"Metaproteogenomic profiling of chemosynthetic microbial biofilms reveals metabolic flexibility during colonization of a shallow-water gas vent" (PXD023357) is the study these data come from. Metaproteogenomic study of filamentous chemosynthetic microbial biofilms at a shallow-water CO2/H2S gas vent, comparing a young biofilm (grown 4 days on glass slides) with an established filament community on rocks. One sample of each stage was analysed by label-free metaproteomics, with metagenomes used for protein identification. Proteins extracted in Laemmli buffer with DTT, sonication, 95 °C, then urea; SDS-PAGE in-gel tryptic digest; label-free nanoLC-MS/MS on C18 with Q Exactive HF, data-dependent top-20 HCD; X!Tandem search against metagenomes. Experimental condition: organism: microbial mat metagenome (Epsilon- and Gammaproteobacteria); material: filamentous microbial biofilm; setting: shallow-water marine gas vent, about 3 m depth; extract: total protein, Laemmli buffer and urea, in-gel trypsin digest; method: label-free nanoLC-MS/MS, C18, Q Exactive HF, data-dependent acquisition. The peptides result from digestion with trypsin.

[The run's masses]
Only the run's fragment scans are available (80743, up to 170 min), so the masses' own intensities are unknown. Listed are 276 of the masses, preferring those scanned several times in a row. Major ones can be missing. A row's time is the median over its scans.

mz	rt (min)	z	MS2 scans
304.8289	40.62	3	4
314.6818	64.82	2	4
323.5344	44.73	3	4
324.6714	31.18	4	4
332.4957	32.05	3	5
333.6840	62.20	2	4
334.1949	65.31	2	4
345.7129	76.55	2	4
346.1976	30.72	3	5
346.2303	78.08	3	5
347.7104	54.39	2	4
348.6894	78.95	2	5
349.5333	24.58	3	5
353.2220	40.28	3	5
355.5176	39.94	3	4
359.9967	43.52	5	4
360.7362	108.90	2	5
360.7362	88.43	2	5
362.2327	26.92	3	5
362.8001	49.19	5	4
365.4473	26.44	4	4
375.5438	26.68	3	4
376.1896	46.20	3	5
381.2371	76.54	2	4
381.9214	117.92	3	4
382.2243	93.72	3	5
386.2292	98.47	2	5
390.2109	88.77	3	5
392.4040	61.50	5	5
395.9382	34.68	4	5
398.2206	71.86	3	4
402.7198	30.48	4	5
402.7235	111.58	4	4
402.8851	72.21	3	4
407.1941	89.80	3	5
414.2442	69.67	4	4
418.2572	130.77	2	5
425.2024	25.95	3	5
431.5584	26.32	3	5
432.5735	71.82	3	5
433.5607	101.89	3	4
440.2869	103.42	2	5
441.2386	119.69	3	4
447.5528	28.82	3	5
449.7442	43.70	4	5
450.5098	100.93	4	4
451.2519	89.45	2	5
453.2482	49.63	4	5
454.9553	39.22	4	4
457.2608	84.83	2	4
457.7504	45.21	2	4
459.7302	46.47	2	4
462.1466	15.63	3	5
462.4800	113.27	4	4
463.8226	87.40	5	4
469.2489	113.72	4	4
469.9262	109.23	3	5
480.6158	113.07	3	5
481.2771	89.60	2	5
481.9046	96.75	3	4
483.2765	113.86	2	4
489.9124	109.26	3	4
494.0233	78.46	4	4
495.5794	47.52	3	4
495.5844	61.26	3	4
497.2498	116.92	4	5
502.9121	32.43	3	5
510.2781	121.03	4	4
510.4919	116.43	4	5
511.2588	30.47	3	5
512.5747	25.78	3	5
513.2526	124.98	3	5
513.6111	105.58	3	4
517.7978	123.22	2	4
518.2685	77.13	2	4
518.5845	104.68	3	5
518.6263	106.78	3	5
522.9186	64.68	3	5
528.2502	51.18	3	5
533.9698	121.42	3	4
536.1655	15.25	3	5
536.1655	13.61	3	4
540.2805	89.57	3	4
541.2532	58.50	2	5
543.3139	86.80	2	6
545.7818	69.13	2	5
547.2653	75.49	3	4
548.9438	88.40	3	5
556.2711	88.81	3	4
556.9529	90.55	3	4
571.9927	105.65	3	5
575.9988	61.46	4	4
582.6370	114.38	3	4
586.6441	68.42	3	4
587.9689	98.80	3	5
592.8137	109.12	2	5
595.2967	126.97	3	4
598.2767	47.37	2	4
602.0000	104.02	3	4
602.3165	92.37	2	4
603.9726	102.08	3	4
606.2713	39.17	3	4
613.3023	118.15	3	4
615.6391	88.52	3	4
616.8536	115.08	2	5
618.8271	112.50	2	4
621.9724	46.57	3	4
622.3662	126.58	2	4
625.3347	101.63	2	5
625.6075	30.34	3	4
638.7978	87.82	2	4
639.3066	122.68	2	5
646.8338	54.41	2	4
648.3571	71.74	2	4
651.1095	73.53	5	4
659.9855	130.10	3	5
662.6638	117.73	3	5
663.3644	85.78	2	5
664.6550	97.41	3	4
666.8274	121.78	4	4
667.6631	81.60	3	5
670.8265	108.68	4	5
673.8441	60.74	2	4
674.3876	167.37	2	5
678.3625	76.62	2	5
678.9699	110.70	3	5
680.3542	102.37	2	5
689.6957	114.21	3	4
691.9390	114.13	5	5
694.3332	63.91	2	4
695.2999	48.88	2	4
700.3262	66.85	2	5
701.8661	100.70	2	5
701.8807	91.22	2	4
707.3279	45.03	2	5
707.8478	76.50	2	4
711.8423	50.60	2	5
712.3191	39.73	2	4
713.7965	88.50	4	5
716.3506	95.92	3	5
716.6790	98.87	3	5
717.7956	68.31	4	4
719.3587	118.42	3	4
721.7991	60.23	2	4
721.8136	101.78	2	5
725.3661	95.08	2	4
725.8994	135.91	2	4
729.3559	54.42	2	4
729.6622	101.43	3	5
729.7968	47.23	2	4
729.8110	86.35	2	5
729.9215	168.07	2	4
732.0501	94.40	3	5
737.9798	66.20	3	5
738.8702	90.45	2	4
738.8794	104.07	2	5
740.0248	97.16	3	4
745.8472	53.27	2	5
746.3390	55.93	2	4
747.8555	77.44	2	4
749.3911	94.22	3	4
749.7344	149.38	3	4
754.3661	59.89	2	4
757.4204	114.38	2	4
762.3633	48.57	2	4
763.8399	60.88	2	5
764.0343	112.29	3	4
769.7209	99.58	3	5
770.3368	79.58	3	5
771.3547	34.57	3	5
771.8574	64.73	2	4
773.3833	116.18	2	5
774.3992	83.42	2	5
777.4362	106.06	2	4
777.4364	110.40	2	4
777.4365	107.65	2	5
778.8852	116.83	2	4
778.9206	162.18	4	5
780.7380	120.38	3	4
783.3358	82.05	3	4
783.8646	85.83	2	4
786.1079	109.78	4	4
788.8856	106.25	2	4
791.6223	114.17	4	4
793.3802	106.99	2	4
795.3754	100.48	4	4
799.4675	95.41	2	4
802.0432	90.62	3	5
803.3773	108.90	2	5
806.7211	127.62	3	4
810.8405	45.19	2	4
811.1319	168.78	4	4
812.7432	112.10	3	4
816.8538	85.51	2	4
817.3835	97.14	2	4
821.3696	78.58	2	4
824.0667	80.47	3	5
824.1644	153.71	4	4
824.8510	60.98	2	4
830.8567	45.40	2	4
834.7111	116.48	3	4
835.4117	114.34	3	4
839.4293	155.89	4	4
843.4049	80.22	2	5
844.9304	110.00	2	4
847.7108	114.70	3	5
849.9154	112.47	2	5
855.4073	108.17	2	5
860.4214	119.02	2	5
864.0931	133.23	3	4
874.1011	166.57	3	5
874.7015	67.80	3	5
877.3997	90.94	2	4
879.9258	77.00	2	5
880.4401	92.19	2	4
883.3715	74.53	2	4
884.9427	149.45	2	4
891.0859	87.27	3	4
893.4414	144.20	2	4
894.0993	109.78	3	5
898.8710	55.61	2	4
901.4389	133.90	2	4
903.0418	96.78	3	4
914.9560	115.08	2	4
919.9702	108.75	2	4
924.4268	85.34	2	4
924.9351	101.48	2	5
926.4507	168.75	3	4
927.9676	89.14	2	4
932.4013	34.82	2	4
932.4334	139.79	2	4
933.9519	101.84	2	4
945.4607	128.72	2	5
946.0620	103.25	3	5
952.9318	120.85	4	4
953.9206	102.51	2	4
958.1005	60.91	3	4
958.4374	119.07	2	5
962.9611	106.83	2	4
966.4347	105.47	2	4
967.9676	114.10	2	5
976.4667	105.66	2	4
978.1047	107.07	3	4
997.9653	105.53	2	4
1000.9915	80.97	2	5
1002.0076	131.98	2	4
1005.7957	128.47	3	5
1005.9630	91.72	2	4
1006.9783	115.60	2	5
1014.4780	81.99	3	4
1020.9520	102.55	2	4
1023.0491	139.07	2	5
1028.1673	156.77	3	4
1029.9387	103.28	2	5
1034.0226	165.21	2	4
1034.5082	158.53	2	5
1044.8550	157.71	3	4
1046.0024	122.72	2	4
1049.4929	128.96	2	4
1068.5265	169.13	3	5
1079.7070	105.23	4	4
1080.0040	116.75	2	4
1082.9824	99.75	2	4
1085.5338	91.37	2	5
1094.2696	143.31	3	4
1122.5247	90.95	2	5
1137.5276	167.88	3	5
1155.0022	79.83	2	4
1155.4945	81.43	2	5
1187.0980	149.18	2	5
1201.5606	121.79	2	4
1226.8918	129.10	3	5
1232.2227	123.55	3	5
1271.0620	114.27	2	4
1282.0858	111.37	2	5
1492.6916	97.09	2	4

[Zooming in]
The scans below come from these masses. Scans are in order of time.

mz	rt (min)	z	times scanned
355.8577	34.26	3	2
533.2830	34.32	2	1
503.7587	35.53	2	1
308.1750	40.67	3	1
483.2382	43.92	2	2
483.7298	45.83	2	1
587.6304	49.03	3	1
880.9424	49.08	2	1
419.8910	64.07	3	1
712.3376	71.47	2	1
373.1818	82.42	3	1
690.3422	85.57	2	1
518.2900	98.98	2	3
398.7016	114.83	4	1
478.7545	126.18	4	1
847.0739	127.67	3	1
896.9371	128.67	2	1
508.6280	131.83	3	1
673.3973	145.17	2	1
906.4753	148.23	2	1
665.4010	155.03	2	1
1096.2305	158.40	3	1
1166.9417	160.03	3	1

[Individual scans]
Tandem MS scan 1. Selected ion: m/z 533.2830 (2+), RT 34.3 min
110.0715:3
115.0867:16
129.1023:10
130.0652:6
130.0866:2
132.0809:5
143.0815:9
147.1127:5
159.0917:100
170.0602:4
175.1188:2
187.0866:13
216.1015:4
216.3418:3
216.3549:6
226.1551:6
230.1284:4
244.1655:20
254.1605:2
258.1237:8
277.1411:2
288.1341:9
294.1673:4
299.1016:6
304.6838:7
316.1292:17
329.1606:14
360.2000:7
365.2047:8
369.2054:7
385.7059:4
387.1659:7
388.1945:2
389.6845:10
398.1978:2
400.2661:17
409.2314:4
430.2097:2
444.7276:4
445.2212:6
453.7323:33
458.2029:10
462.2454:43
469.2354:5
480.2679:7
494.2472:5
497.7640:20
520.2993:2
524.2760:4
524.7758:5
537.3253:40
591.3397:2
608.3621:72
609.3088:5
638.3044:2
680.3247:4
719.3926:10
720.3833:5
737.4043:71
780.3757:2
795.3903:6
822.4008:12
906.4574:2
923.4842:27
What it could be:
1) AAWEAHRPK (firm)
Labelled peaks: 159.09 is imm(W); 608.36 is y5; 737.40 is y6; 462.25 is y7 2+; 537.33 is y4; 453.73 is y7-NH3 2+; 923.48 is y7; 244.17 is y2; 497.76 is y8 2+; 316.13 is WE internal; 400.27 is y3; 115.09 is a2; 329.16 is b3; 822.40 is b7; 458.20 is b4; 129.10 is y1-H2O; 719.39 is y6-H2O; 143.08 is b2; 288.13 is WE-CO internal; 365.20 is AHR internal; 258.12 is AW internal; 369.21 is y6 2+; 387.17 is AWE internal; 304.68 is y5 2+; 360.20 is y6-H2O 2+; 226.16 is y2-H2O; 494.25 is EAHR internal; 720.38 is y6-NH3; 524.78 is parent-H2O 2+ 13C; 147.11 is y1; 230.13 is AW-CO internal; 294.17 is HR internal; 524.28 is parent-H2O 2+; 110.07 is imm(H); 520.30 is y4-NH3; 591.34 is y5-NH3; 130.09 is y1-NH3; 906.46 is y7-NH3; 430.21 is a4; 254.16 is RP internal

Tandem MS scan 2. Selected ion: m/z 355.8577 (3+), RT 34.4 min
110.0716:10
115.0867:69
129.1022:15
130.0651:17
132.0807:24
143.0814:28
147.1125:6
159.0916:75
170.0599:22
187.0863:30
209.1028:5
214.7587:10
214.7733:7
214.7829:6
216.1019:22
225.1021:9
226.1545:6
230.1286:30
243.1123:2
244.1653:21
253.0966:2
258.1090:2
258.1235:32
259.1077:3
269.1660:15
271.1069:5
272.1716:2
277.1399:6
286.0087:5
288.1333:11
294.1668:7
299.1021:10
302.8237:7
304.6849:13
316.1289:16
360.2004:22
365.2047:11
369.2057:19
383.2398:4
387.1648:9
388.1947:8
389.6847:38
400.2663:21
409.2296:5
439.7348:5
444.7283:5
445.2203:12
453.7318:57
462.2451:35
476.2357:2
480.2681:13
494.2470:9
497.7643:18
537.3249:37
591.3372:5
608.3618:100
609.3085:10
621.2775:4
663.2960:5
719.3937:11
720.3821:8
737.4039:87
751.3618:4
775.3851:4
Same neutral mass as scan 1, in a different charge state and at about the same time. Shared peaks include scan 1's y3, y4, y5, y5 2+, y6, y6 2+, y7 2+ and y8 2+.
What it could be:
1) AAWEAHRPK (firm)
Labelled peaks: 608.36 is y5; 737.40 is y6; 159.09 is imm(W); 115.09 is a2; 453.73 is y7-NH3 2+; 537.32 is y4; 462.25 is y7 2+; 258.12 is AW internal; 230.13 is AW-CO internal; 143.08 is b2; 360.20 is y6-H2O 2+; 244.17 is y2; 400.27 is y3; 369.21 is y6 2+; 497.76 is y8 2+; 316.13 is WE internal; 129.10 is y1-H2O; 269.17 is y4 2+; 304.68 is y5 2+; 719.39 is y6-H2O; 288.13 is WE-CO internal; 365.20 is AHR internal; 110.07 is imm(H); 387.16 is AWE internal; 494.25 is EAHR internal; 720.38 is y6-NH3; 294.17 is HR internal; 226.15 is y2-H2O; 147.11 is y1; 591.34 is y5-NH3; 209.10 is AH internal; 383.24 is y3-NH3

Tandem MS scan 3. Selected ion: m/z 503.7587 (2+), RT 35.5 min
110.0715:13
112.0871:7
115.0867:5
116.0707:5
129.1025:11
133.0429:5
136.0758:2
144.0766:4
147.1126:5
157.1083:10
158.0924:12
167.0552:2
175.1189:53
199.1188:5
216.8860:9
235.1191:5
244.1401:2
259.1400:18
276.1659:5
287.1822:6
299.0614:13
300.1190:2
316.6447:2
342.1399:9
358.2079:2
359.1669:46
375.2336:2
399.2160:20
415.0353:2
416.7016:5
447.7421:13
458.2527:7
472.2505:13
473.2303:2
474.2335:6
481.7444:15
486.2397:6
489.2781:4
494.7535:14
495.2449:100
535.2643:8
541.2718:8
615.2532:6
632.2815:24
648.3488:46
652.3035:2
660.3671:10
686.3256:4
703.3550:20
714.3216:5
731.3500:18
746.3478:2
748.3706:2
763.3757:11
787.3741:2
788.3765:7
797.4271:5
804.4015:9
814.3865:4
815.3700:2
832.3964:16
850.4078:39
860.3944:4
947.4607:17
What it could be:
1) RSDIC(+57.02)VTR (firm)
Labelled peaks: 495.24 is parent-NH3 2+; 175.12 is y1; 648.35 is y5; 359.17 is b3; 850.41 is y7; 632.28 is b5; 703.36 is a6; 259.14 is y2-NH3; 731.35 is b6; 832.40 is b7; 494.75 is parent-H2O 2+; 472.25 is b4; 158.09 is y1-NH3; 763.38 is y6; 157.11 is y1-H2O; 804.40 is a7; 342.14 is b3-NH3; 535.26 is y4; 112.09 is imm(R-NH3); 615.25 is b5-NH3; 416.70 is b7 2+; 714.32 is b6-NH3; 133.04 is imm(C(cam)); 276.17 is y2; 814.39 is b7-H2O; 746.35 is y6-NH3; 815.37 is b7-NH3; 358.21 is y3-NH3; 375.23 is y3; 316.64 is b5 2+; 244.14 is b2

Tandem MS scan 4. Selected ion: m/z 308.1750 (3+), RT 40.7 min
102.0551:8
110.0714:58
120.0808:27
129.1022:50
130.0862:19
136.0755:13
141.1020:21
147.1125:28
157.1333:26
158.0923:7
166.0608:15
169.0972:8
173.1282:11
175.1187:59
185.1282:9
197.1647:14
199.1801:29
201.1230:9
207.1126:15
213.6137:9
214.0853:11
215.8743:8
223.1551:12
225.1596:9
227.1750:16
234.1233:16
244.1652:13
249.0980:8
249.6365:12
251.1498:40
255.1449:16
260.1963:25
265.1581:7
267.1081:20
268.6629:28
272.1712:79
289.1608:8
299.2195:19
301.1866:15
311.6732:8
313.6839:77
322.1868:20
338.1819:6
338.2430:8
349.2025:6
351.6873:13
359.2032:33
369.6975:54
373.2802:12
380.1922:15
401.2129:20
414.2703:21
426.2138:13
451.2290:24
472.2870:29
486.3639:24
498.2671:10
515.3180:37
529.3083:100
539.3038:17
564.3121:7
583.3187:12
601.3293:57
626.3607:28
What it could be:
1) APGAPKPER (good)
Labelled peaks: 529.31 is y4; 313.68 is y5 2+; 175.12 is y1; 626.36 is y5; 141.10 is a2; 401.21 is y3; 102.06 is imm(E); 169.10 is b2; 158.09 is y1-NH3; 265.16 is y4 2+; 349.20 is y6 2+

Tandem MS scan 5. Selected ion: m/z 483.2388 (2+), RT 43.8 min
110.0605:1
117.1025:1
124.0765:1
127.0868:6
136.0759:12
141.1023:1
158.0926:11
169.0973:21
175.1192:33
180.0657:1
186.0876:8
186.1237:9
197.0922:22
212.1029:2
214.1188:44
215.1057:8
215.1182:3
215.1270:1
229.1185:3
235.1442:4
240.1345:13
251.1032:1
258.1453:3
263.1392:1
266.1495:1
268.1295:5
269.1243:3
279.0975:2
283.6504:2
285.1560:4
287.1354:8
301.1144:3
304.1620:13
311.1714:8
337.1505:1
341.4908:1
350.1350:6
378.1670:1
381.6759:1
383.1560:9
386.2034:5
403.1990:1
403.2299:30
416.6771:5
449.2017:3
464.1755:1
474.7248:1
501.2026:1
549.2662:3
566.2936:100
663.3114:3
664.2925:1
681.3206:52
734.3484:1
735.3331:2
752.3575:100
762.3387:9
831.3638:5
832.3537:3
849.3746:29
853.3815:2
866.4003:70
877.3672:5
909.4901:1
What it could be:
1) VNADYVER (firm)
Labelled peaks: 566.29 is y4; 752.36 is y6; 866.40 is y7; 681.32 is y5; 214.12 is b2; 175.12 is y1; 403.23 is y3; 849.37 is y7-NH3; 197.09 is b2-NH3; 304.16 is y2; 136.08 is imm(Y); 158.09 is y1-NH3; 186.12 is a2; 383.16 is b4-NH3; 186.09 is NA internal; 287.14 is y2-NH3; 350.14 is ADY internal; 386.20 is y3-NH3; 268.13 is b3-NH3; 285.16 is b3; 235.14 is YV-CO internal; 549.27 is y4-NH3; 229.12 is VE internal; 301.11 is NAD internal; 663.31 is y5-H2O; 449.20 is ADYV internal; 735.33 is y6-NH3; 279.10 is DY internal; 283.65 is y4 2+; 251.10 is DY-CO internal; 378.17 is DYV internal; 664.29 is y5-NH3; 263.14 is YV internal; 734.35 is y6-H2O; 474.72 is parent-NH3 2+; 464.18 is NADY internal

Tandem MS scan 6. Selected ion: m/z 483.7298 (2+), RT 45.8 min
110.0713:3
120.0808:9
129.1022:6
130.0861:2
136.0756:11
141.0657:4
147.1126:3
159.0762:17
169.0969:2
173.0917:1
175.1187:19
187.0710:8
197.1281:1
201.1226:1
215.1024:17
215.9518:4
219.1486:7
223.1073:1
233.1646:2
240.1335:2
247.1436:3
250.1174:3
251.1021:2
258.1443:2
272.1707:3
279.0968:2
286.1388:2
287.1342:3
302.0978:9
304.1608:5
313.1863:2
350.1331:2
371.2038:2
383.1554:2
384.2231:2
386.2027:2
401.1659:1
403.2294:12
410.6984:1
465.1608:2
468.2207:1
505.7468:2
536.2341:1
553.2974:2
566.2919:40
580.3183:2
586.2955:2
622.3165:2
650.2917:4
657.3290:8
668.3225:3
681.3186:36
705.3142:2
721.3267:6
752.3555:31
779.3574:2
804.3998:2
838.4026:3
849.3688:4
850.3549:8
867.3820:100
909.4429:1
Against scan 5, this peptide measures about 0.98 Da heavier. The peaks in common include that scan's y1, y2, y3, y4, y5 and y6. Shifted by that mass: scan 5's b2 to 215.10, b3 to 286.14, y7 to 867.38.
What it could be:
1) VN(+0.98)ADYVER (firm)
Labelled peaks: 867.38 is y7; 566.29 is y4; 681.32 is y5; 752.36 is y6; 175.12 is y1; 215.10 is b2; 159.08 is N(+0.98)A-CO internal; 403.23 is y3; 136.08 is imm(Y); 302.10 is N(+0.98)AD internal; 850.35 is y7-NH3; 187.07 is N(+0.98)A internal; 304.16 is y2; 849.37 is y7-H2O; 287.13 is y2-NH3; 258.14 is a3; 251.10 is DY-CO internal; 279.10 is DY internal; 465.16 is N(+0.98)ADY internal; 386.20 is y3-NH3; 350.13 is ADY internal; 286.14 is b3; 383.16 is b4-H2O; 401.17 is b4

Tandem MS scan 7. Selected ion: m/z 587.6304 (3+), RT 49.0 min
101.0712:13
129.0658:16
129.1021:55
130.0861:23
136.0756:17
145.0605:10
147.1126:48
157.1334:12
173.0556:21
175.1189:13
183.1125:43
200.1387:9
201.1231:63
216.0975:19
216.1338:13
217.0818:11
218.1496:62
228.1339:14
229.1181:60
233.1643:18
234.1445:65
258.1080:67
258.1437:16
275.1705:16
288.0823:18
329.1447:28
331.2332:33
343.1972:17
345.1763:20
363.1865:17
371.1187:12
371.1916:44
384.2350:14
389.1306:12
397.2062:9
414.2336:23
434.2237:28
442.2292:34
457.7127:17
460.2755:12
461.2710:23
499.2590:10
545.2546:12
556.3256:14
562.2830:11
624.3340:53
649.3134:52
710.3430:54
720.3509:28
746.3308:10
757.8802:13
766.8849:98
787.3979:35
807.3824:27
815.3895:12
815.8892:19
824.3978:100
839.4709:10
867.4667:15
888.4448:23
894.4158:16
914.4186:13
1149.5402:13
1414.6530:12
What it could be:
1) LDINRPSASSASQAESK (firm)
Labelled peaks: 824.40 is y16 2+; 766.88 is y15 2+; 234.14 is y2; 201.12 is a2; 229.12 is b2; 129.10 is y1-H2O; 710.34 is y14 2+; 649.31 is y6; 147.11 is y1; 720.35 is y7; 434.22 is y4; 329.14 is QAE internal; 807.38 is y8; 130.09 is y1-NH3; 345.18 is y3-H2O; 216.10 is SQ internal; 815.89 is y16-NH3 2+; 363.19 is y3; 894.42 is y9; 867.47 is b8; 384.24 is INR internal; 228.13 is IN internal; 1149.54 is y12; 101.07 is imm(Q); 216.13 is y2-H2O; 757.88 is y15-H2O 2+; 545.25 is y5-NH3; 815.39 is y16-H2O 2+; 562.28 is y5; 217.08 is ES internal; 839.47 is a8; 499.26 is DINR internal; 200.14 is IN-CO internal

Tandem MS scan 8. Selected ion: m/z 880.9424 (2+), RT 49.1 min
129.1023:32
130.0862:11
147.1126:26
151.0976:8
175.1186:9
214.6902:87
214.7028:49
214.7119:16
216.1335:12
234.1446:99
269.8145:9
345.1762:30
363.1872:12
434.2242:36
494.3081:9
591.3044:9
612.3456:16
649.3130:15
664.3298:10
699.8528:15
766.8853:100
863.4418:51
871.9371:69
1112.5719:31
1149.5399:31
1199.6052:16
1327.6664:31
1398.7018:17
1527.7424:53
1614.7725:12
The same neutral mass as scan 7, in a different charge state and at about the same time. Recurring here: that scan's y1, y2, y3, y4, y6, y12 and y15 2+.
What it could be:
1) LDINRPSASSASQAESK (firm)
Labelled peaks: 766.89 is y15 2+; 234.14 is y2; 871.94 is parent-H2O 2+; 1527.74 is b15; 434.22 is y4; 129.10 is y1-H2O; 1112.57 is b11; 1327.67 is b13; 1149.54 is y12; 345.18 is y3-H2O; 147.11 is y1; 1398.70 is b14; 1199.61 is b12; 612.35 is b5; 699.85 is b14 2+; 649.31 is y6; 1614.77 is b16; 216.13 is y2-H2O; 363.19 is y3; 130.09 is y1-NH3; 664.33 is b13 2+; 591.30 is b12-H2O 2+

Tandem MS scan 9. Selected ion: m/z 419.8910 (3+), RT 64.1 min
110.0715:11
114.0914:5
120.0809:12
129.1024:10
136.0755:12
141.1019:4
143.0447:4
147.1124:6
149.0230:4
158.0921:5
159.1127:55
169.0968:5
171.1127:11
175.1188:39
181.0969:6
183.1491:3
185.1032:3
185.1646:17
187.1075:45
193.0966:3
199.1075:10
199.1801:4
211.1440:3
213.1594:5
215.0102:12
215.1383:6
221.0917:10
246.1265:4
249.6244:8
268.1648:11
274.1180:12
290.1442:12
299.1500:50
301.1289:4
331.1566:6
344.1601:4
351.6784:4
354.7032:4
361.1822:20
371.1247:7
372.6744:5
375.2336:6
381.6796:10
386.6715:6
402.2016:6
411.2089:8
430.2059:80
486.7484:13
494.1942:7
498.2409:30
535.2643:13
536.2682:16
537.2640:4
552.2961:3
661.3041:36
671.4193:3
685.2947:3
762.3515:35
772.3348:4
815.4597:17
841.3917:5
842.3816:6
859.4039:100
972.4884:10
What it could be:
1) VSVLPTYHGER (firm)
Labelled peaks: 859.40 is y7; 430.21 is y7 2+; 159.11 is a2; 187.11 is b2; 175.12 is y1; 661.30 is y5; 762.35 is y6; 498.24 is y4; 361.18 is y3; 185.16 is VL-CO internal; 486.75 is y8 2+; 136.08 is imm(Y); 110.07 is imm(H); 171.11 is PT-CO internal; 268.16 is b3-H2O; 199.11 is PT internal; 381.68 is y6 2+; 972.49 is y8; 249.62 is y4 2+; 331.16 is y5 2+; 842.38 is y7-NH3; 181.10 is y3 2+; 841.39 is y7-H2O; 158.09 is y1-NH3; 372.67 is y6-H2O 2+; 213.16 is VL internal; 169.10 is b2-H2O; 344.16 is y3-NH3; 301.13 is YH internal; 183.15 is LP-CO internal; 685.29 is PTYHGE internal; 211.14 is LP internal

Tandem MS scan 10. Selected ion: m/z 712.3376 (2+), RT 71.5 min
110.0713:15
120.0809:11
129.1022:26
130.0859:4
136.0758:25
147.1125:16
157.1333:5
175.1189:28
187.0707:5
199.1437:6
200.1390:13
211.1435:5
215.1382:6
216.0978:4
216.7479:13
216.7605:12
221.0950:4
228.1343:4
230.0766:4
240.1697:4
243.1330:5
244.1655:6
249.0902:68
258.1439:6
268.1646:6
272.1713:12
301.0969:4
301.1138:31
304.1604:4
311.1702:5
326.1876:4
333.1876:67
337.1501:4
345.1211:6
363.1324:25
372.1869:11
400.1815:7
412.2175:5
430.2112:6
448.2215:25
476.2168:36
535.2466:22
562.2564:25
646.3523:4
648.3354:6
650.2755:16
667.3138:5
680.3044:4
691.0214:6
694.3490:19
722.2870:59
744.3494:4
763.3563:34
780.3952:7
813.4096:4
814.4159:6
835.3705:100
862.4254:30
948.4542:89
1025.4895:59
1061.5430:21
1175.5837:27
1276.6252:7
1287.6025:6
What it could be:
1) M(+15.99)TNIILC(+57.02)GGS(+27.99)GTR (tentative)
2) M(+15.99)TNIILC(+57.02)GGSGT(+27.99)R (tentative)
These differ only in where the modification sits.
Labelled peaks under the best match: 835.37 is y8; 948.45 is y9; 249.09 is b2; 333.19 is y3; 722.29 is y7; 476.22 is b4; 175.12 is y1; 1175.58 is y11; 562.26 is y6; 448.22 is a4; 363.13 is b3; 1061.54 is y10; 200.14 is NI-CO internal; 1276.63 is y12; 345.12 is b3-H2O; 412.22 is b4-CH4SO; 228.13 is NI internal; 221.10 is a2; 216.10 is TN internal; 230.08 is GGS(+27.99) internal

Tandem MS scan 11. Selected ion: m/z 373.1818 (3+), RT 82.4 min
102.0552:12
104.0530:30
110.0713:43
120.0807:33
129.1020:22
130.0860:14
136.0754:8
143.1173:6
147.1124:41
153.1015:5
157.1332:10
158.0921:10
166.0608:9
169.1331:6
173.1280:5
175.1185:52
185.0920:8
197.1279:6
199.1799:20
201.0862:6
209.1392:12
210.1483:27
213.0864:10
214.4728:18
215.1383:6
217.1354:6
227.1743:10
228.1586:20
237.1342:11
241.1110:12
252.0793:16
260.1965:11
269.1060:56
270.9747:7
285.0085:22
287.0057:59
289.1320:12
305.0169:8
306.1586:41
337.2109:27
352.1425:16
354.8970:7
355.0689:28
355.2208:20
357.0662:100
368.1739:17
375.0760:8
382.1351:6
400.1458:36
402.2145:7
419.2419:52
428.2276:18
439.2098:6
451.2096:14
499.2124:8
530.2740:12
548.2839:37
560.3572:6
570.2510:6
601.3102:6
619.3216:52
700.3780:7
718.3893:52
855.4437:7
What it could be:
1) MMHVAELMR (firm)
Labelled peaks: 175.12 is y1; 419.24 is y3; 619.32 is y5; 718.39 is y6; 110.07 is imm(H); 306.16 is y2; 548.28 is y4; 400.15 is b3; 104.05 is imm(M); 428.23 is y7 2+; 368.17 is MHV internal; 289.13 is y2-NH3; 102.06 is imm(E); 530.27 is y4-H2O; 158.09 is y1-NH3; 499.21 is b4; 402.21 is y3-NH3; 700.38 is y6-H2O; 855.44 is y7; 570.25 is b5; 382.14 is b3-H2O; 601.31 is y5-H2O; 439.21 is MHVA internal

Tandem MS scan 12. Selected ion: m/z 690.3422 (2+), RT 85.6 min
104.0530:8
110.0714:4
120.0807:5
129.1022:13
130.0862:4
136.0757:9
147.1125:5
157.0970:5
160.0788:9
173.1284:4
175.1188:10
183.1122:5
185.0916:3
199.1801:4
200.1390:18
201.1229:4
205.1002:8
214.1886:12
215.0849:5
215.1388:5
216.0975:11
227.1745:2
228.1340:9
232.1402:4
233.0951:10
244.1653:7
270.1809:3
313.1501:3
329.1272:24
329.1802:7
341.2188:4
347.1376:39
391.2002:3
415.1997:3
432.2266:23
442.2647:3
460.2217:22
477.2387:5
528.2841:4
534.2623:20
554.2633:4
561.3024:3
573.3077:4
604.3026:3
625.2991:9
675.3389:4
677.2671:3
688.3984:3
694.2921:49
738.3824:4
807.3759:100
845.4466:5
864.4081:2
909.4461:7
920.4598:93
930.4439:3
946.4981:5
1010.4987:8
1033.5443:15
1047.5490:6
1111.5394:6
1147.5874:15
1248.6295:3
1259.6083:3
What it could be:
1) MTNIILC(+57.02)GGSGTR (firm)
Labelled peaks: 807.38 is y8; 920.46 is y9; 694.29 is y7; 347.14 is b3; 329.13 is b3-H2O; 432.23 is a4; 460.22 is b4; 534.26 is y6; 200.14 is NI-CO internal; 1033.54 is y10; 1147.59 is y11; 216.10 is TN internal; 233.10 is b2; 175.12 is y1; 228.13 is NI internal; 205.10 is a2; 104.05 is imm(M); 329.18 is TNI internal; 215.08 is b2-H2O; 477.24 is y5; 341.22 is NII internal; 573.31 is b5; 199.18 is II-CO internal; 442.26 is TNII internal; 1248.63 is y12; 677.27 is y7-NH3; 227.17 is II internal

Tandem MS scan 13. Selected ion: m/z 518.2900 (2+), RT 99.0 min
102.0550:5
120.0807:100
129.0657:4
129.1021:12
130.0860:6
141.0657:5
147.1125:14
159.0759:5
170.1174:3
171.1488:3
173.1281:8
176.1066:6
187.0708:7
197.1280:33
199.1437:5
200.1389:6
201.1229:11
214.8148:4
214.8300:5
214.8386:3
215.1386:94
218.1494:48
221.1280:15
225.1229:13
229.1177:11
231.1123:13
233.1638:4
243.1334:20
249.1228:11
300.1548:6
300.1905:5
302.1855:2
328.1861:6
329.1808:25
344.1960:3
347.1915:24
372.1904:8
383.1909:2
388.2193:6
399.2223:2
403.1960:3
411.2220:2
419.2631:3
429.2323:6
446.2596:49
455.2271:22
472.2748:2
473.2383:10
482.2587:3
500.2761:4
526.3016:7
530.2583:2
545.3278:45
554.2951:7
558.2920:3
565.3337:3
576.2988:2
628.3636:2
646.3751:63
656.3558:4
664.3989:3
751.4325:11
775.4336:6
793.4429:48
What it could be:
1) ELFTVVEAK (firm)
Labelled peaks: 120.08 is imm(F); 215.14 is a2; 646.38 is y6; 446.26 is y4; 218.15 is y2; 793.44 is y7; 545.33 is y5; 329.18 is y3-H2O; 347.19 is y3; 243.13 is b2; 221.13 is FT-CO internal; 147.11 is y1; 231.11 is FT-H2O internal; 225.12 is b2-H2O; 129.10 is y1-H2O; 201.12 is y2-NH3; 249.12 is FT internal; 229.12 is VE internal; 473.24 is b4-H2O; 372.19 is b3-H2O; 300.15 is VEA internal; 130.09 is y1-NH3; 328.19 is VVE internal; 200.14 is y2-H2O; 775.43 is y7-H2O; 388.22 is y7-H2O 2+; 429.23 is y4-NH3; 199.14 is VV internal; 300.19 is TVV internal; 102.06 is a1; 171.15 is VV-CO internal; 628.36 is y6-H2O; 399.22 is VVEA internal

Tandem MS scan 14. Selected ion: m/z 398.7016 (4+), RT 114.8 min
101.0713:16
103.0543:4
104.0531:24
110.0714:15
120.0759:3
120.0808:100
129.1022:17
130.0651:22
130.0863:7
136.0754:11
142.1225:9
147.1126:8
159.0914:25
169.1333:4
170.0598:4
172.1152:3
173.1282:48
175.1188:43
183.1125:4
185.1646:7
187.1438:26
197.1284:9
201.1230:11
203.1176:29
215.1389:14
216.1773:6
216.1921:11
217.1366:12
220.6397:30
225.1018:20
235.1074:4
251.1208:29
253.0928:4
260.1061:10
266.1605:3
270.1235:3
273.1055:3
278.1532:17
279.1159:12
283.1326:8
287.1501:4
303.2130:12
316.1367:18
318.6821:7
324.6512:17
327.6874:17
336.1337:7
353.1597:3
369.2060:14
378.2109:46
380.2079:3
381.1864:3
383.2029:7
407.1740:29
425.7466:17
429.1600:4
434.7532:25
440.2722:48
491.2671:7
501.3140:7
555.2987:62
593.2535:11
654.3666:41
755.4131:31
What it could be:
1) FMQWMLTVDHKR (firm)
Labelled peaks: 120.08 is imm(F); 555.30 is y4; 440.27 is y3; 173.13 is TV-CO internal; 378.21 is y6 2+; 175.12 is y1; 654.37 is y5; 755.41 is y6; 220.64 is y3 2+; 251.12 is a2; 407.17 is b3; 187.14 is LT-CO internal; 434.75 is y7 2+; 159.09 is imm(W); 104.05 is imm(M); 327.69 is y5 2+; 425.75 is y7-H2O 2+; 278.15 is y4 2+; 101.07 is imm(Q); 110.07 is imm(H); 369.21 is y6-H2O 2+; 215.14 is LT internal; 303.21 is y2; 279.12 is b2; 201.12 is TV internal; 593.25 is b4; 260.11 is MQ internal; 197.13 is LT-H2O internal; 318.68 is y5-H2O 2+; 491.27 is y8-H2O 2+; 183.11 is TV-H2O internal; 253.09 is DH internal; 381.19 is DHK internal; 266.16 is HK internal

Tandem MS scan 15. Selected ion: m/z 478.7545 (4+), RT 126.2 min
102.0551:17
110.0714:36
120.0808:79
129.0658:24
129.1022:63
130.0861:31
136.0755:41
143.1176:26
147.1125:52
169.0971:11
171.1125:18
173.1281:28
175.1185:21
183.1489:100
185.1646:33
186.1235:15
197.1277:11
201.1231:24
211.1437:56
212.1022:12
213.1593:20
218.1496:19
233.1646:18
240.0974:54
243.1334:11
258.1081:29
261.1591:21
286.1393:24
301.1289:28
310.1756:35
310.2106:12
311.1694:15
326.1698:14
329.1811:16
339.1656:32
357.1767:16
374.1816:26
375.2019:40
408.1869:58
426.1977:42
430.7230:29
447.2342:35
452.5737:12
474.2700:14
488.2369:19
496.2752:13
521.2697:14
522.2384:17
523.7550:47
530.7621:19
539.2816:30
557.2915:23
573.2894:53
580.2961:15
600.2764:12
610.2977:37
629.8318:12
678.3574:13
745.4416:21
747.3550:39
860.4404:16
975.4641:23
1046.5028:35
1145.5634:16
What it could be:
1) EQVSLPIVADIHYHYK (firm)
Labelled peaks: 183.15 is LP-CO internal; 129.10 is y1-H2O; 211.14 is LP internal; 240.10 is b2-H2O; 573.29 is y9 2+; 147.11 is y1; 523.76 is y8 2+; 426.20 is b4-H2O; 136.08 is imm(Y); 747.36 is y5; 610.30 is y4; 110.07 is imm(H); 447.23 is y3; 1046.50 is y8; 310.18 is y2; 185.16 is IV-CO internal; 339.17 is b3-H2O; 130.09 is y1-NH3; 539.28 is b5-H2O; 430.72 is y6 2+; 258.11 is b2; 301.13 is HY internal; 173.13 is SL-CO internal; 143.12 is VA-CO internal; 374.18 is y5 2+; 286.14 is VAD internal; 201.12 is SL internal; 557.29 is b5; 975.46 is y7; 213.16 is IV internal; 488.24 is y7 2+; 171.11 is VA internal; 102.06 is a1; 329.18 is a3; 357.18 is b3; 860.44 is y6; 1145.56 is y9; 678.36 is y11 2+; 496.28 is PIVAD internal; 452.57 is y11 3+; 310.21 is PIV internal; 629.83 is y10 2+

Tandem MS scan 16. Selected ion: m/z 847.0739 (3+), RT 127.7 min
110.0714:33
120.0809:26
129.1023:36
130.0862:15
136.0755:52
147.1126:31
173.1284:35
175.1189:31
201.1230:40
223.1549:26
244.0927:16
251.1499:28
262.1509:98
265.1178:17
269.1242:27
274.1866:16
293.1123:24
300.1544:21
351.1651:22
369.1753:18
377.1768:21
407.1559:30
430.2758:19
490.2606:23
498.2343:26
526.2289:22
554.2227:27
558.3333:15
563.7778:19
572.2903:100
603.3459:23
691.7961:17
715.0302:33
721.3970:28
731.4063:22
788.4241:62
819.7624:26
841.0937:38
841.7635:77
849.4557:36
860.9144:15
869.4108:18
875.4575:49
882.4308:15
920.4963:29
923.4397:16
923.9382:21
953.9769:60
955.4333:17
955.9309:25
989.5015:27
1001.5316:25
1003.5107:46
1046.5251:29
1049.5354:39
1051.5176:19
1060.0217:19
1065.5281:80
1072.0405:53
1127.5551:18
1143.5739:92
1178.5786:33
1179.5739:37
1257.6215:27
What it could be:
1) YENFIQTDASINPGNSGGALIDSR (firm)
Labelled peaks: 572.29 is y12 2+; 262.15 is y2; 1143.57 is y12; 788.42 is y8; 136.08 is imm(Y); 875.46 is y9; 201.12 is SI internal; 1179.57 is y23-H2O 2+; 173.13 is SI-CO internal; 175.12 is y1; 407.16 is b3; 1046.53 is y11; 989.50 is y10; 554.22 is b4; 1257.62 is y13; 269.12 is NPG internal; 120.08 is imm(F); 293.11 is b2; 490.26 is y4; 603.35 is y5; 731.41 is y7; 526.23 is a4; 377.18 is y3; 563.78 is y12-NH3 2+; 265.12 is a2; 244.09 is EN internal

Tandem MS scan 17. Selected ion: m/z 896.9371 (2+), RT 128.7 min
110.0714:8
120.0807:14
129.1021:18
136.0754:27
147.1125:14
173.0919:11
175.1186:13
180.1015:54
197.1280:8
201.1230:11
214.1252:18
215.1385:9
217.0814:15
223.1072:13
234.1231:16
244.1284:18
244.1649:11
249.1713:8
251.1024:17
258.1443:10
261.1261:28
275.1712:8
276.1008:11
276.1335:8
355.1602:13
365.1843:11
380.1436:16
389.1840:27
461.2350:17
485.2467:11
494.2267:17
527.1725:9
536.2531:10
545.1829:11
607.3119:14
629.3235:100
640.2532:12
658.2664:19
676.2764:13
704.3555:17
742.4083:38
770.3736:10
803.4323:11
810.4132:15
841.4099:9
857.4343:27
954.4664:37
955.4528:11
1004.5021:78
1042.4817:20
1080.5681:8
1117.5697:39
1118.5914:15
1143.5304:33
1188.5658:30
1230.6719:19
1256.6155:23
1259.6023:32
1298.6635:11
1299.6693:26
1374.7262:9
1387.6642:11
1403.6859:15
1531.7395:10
What it could be:
1) LM(+15.99)QFLTSNAYIESMK isolated at M+1 (firm)
Labelled peaks: 1143.53 is y10; 261.13 is b2; 389.18 is b3; 136.08 is imm(Y); 1256.62 is y11; 1042.48 is y9; 129.10 is y1-H2O; 494.23 is y4; 1403.69 is y12; 147.11 is y1; 607.31 is y5; 120.08 is imm(F); 365.18 is y3; 955.45 is y8; 770.37 is y6; 536.25 is b4; 1531.74 is y13; 841.41 is y7; 197.13 is b2-CH4SO

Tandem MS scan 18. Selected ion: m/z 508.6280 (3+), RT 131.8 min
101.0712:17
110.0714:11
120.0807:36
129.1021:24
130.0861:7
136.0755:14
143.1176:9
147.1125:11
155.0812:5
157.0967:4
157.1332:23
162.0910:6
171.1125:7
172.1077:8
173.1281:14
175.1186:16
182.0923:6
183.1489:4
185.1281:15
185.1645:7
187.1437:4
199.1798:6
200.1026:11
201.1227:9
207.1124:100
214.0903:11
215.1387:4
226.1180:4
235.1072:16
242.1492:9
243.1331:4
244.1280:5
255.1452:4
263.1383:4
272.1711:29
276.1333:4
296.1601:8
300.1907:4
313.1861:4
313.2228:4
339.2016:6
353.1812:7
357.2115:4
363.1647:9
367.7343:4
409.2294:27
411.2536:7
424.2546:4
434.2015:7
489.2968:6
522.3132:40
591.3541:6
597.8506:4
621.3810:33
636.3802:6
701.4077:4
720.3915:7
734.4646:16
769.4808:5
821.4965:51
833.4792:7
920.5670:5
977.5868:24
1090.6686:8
What it could be:
1) SFQALGVSLVIHPR (firm)
Labelled peaks: 207.11 is a2; 821.50 is y7; 522.31 is y4; 120.08 is imm(F); 621.38 is y5; 272.17 is y2; 409.23 is y3; 977.59 is y9; 129.10 is GV-CO internal; 157.13 is AL-CO internal; 101.07 is imm(Q); 235.11 is b2; 734.46 is y6; 175.12 is y1; 185.13 is AL internal; 173.13 is SL-CO internal; 110.07 is imm(H); 200.10 is QA internal; 363.16 is b3; 242.15 is ALG internal; 201.12 is SL internal; 143.12 is LG-CO internal; 172.11 is QA-CO internal; 1090.67 is y10; 411.25 is y7 2+; 171.11 is LG internal; 434.20 is b4; 489.30 is y9 2+; 636.38 is y12-H2O 2+; 920.57 is y8; 244.13 is GVS internal; 226.12 is GVS-H2O internal; 255.15 is y2-NH3; 157.10 is GV internal; 313.19 is QAL internal; 357.21 is LGVS internal; 367.73 is y6 2+; 300.19 is VSL internal; 276.13 is FQ internal

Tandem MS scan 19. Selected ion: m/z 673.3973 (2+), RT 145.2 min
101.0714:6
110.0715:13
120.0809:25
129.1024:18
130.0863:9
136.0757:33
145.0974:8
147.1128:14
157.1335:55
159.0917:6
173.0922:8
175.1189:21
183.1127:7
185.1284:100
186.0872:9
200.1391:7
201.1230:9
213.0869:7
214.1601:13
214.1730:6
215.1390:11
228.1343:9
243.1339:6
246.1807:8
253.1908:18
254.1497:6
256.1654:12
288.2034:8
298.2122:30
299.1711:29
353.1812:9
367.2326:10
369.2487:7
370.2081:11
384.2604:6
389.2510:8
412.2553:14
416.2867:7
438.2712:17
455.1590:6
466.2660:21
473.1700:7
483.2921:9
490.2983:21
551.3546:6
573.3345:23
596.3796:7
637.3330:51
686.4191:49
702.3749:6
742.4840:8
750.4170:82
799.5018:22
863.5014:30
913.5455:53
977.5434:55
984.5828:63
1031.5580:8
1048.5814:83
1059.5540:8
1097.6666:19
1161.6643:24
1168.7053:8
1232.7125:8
What it could be:
1) LAIANLIM(+15.99)TTLR (firm)
Labelled peaks: 185.13 is b2; 1048.58 is y9; 750.42 is y6; 984.58 is y9-CH4SO; 977.54 is y8; 157.13 is a2; 913.55 is y8-CH4SO; 637.33 is y5; 686.42 is y6-CH4SO; 298.21 is b3; 863.50 is y7; 299.17 is IAN internal; 1161.66 is y10; 573.33 is y5-CH4SO; 799.50 is y7-CH4SO; 175.12 is y1; 490.30 is y4; 466.27 is b5-NH3; 1097.67 is y10-CH4SO; 412.26 is IANL internal; 256.17 is AIA internal; 370.21 is AIAN internal; 215.14 is TL internal; 228.13 is NL internal; 483.29 is b5; 186.09 is AN internal; 288.20 is y2; 389.25 is y3; 1168.71 is y11-CH4SO; 1031.56 is y9-NH3; 1232.71 is y11; 200.14 is NL-CO internal; 596.38 is b6; 369.25 is b4

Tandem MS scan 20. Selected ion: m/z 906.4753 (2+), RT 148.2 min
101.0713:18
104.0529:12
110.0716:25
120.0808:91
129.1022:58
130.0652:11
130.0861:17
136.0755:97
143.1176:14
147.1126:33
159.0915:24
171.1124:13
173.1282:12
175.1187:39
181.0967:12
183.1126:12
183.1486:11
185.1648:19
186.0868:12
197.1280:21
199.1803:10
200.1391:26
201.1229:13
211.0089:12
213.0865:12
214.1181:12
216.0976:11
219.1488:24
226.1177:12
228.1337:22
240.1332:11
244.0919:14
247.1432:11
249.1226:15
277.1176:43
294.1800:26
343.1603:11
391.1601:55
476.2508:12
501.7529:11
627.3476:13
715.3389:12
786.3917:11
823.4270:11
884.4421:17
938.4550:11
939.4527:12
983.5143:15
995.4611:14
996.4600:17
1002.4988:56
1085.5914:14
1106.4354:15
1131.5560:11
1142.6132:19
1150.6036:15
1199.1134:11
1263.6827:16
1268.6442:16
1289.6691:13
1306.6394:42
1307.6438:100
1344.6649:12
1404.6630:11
What it could be:
1) KWDLGDIVGAEGYLFK isolated at M+1 (good)
Labelled peaks: 136.08 is imm(Y); 120.08 is imm(F); 129.10 is y1-H2O; 147.11 is y1; 294.18 is y2; 159.09 is imm(W); 228.13 is VGA internal; 884.44 is y8; 130.09 is y1-NH3; 1268.64 is y12; 983.51 is y9; 627.35 is y5; 715.34 is b6; 1404.66 is b13

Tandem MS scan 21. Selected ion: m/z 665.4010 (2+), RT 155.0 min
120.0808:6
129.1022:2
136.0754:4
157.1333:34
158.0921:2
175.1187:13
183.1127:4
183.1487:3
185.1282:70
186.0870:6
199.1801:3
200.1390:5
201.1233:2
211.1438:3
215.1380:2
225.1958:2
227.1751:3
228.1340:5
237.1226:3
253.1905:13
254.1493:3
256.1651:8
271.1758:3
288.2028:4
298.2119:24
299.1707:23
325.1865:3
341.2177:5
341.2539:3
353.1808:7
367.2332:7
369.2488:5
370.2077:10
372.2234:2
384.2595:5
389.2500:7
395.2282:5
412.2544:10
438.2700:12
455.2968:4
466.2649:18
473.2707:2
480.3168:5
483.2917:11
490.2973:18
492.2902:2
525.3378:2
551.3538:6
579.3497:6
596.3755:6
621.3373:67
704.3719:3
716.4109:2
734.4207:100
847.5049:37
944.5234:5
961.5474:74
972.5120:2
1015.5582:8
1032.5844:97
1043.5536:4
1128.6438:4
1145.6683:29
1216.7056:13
Compared with scan 19, this peptide measures about 15.99 Da lighter. Recurring here: that scan's b3, b4, b5, b6, y1, y2, y3 and y4. Shifted by that mass: that scan's y5 to 621.34, y6 to 734.42, y7 to 847.50, y8 to 961.55, y9 to 1032.58.
What it could be:
1) LAIANLIMTTLR (firm)
Labelled peaks: 734.42 is y6; 1032.58 is y9; 961.55 is y8; 185.13 is b2; 621.34 is y5; 847.50 is y7; 157.13 is a2; 1145.67 is y10; 298.21 is b3; 299.17 is IAN internal; 490.30 is y4; 466.26 is b5-NH3; 175.12 is y1; 1216.71 is y11; 483.29 is b5; 412.25 is IANL internal; 370.21 is AIAN internal; 1015.56 is y9-NH3; 256.17 is AIA internal; 389.25 is y3; 186.09 is AN internal; 579.35 is b6-NH3; 596.38 is b6; 200.14 is NL-CO internal; 369.25 is b4; 944.52 is y8-NH3; 228.13 is NL internal; 341.22 is NLI internal; 1128.64 is y10-NH3; 455.30 is a5; 288.20 is y2; 271.18 is y2-NH3; 199.18 is LI-CO internal; 227.18 is LI internal; 341.25 is a4; 473.27 is y4-NH3; 716.41 is y6-H2O; 215.14 is TL internal; 372.22 is y3-NH3; 158.09 is y1-NH3

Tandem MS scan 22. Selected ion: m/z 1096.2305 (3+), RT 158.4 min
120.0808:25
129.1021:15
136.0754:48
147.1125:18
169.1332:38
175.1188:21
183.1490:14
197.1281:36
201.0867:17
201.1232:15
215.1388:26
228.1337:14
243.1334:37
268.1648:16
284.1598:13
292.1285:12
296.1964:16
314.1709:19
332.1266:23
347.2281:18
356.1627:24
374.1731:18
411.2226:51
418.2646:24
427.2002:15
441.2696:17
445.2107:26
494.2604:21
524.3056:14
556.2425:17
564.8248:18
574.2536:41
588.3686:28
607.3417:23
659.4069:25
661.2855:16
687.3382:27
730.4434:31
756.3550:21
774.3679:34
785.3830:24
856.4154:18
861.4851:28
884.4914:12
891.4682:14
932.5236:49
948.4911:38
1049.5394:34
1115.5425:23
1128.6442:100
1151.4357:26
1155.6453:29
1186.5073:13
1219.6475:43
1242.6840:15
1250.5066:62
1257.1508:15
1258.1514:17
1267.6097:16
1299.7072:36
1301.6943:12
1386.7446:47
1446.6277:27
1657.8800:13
What it could be:
1) EIMAELSPEGPIYQAGTLSGNPVAMAAGLASLK (firm)
Labelled peaks: 1128.64 is y12; 932.52 is y10; 136.08 is imm(Y); 1386.74 is y15; 574.25 is b5; 169.13 is PV-CO internal; 243.13 is b2; 197.13 is PV internal; 1299.71 is y14; 774.37 is b7; 730.44 is y8; 588.37 is y6; 861.49 is y9; 687.34 is b6; 445.21 is b4; 215.14 is a2; 659.41 is y7; 418.26 is y4; 356.16 is b3-H2O; 332.13 is MAE internal; 494.26 is PEGPI internal; 756.36 is b7-H2O; 314.17 is AEL internal; 147.11 is y1; 374.17 is b3; 564.82 is y12 2+; 347.23 is y3; 201.09 is AE internal; 556.24 is b5-H2O; 268.16 is GPI internal; 1267.61 is b12; 201.12 is y4-NH3 2+; 129.10 is y1-H2O; 427.20 is b4-H2O; 1257.15 is y26 2+; 1242.68 is y13; 1657.88 is y18; 292.13 is YQ internal

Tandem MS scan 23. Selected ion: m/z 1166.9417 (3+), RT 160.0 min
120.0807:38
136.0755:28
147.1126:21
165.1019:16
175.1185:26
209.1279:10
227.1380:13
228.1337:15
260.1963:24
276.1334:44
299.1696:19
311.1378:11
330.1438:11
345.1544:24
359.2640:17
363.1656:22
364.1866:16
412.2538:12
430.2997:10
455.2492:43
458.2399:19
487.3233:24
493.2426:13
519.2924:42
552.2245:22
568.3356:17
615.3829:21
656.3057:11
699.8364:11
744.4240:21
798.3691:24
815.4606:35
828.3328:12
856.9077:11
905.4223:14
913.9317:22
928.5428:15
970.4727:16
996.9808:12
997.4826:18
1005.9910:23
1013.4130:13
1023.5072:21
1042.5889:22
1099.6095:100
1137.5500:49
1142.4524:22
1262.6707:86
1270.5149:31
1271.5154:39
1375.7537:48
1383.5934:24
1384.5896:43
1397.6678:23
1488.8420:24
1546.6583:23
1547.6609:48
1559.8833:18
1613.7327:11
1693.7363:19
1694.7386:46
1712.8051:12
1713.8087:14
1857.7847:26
What it could be: no reliable match

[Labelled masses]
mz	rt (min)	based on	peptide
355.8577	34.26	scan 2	AAWEAHRPK
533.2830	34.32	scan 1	AAWEAHRPK
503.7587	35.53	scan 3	RSDIC(+57.02)VTR
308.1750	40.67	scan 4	APGAPKPER
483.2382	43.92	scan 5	VNADYVER
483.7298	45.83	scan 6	VN(+0.98)ADYVER
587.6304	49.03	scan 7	LDINRPSASSASQAESK
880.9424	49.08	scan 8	LDINRPSASSASQAESK
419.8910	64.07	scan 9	VSVLPTYHGER
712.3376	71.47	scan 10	M(+15.99)TNIILC(+57.02)GGS(+27.99)GTR (site uncertain)
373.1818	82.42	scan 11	MMHVAELMR
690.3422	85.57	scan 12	MTNIILC(+57.02)GGSGTR
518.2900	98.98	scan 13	ELFTVVEAK
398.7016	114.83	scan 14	FMQWMLTVDHKR
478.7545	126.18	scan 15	EQVSLPIVADIHYHYK
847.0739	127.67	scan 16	YENFIQTDASINPGNSGGALIDSR
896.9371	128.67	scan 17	LM(+15.99)QFLTSNAYIESMK isolated at M+1
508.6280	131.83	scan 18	SFQALGVSLVIHPR
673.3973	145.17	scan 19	LAIANLIM(+15.99)TTLR
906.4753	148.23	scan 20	KWDLGDIVGAEGYLFK isolated at M+1
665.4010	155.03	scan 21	LAIANLIMTTLR
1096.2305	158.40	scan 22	EIMAELSPEGPIYQAGTLSGNPVAMAAGLASLK
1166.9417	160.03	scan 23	unknown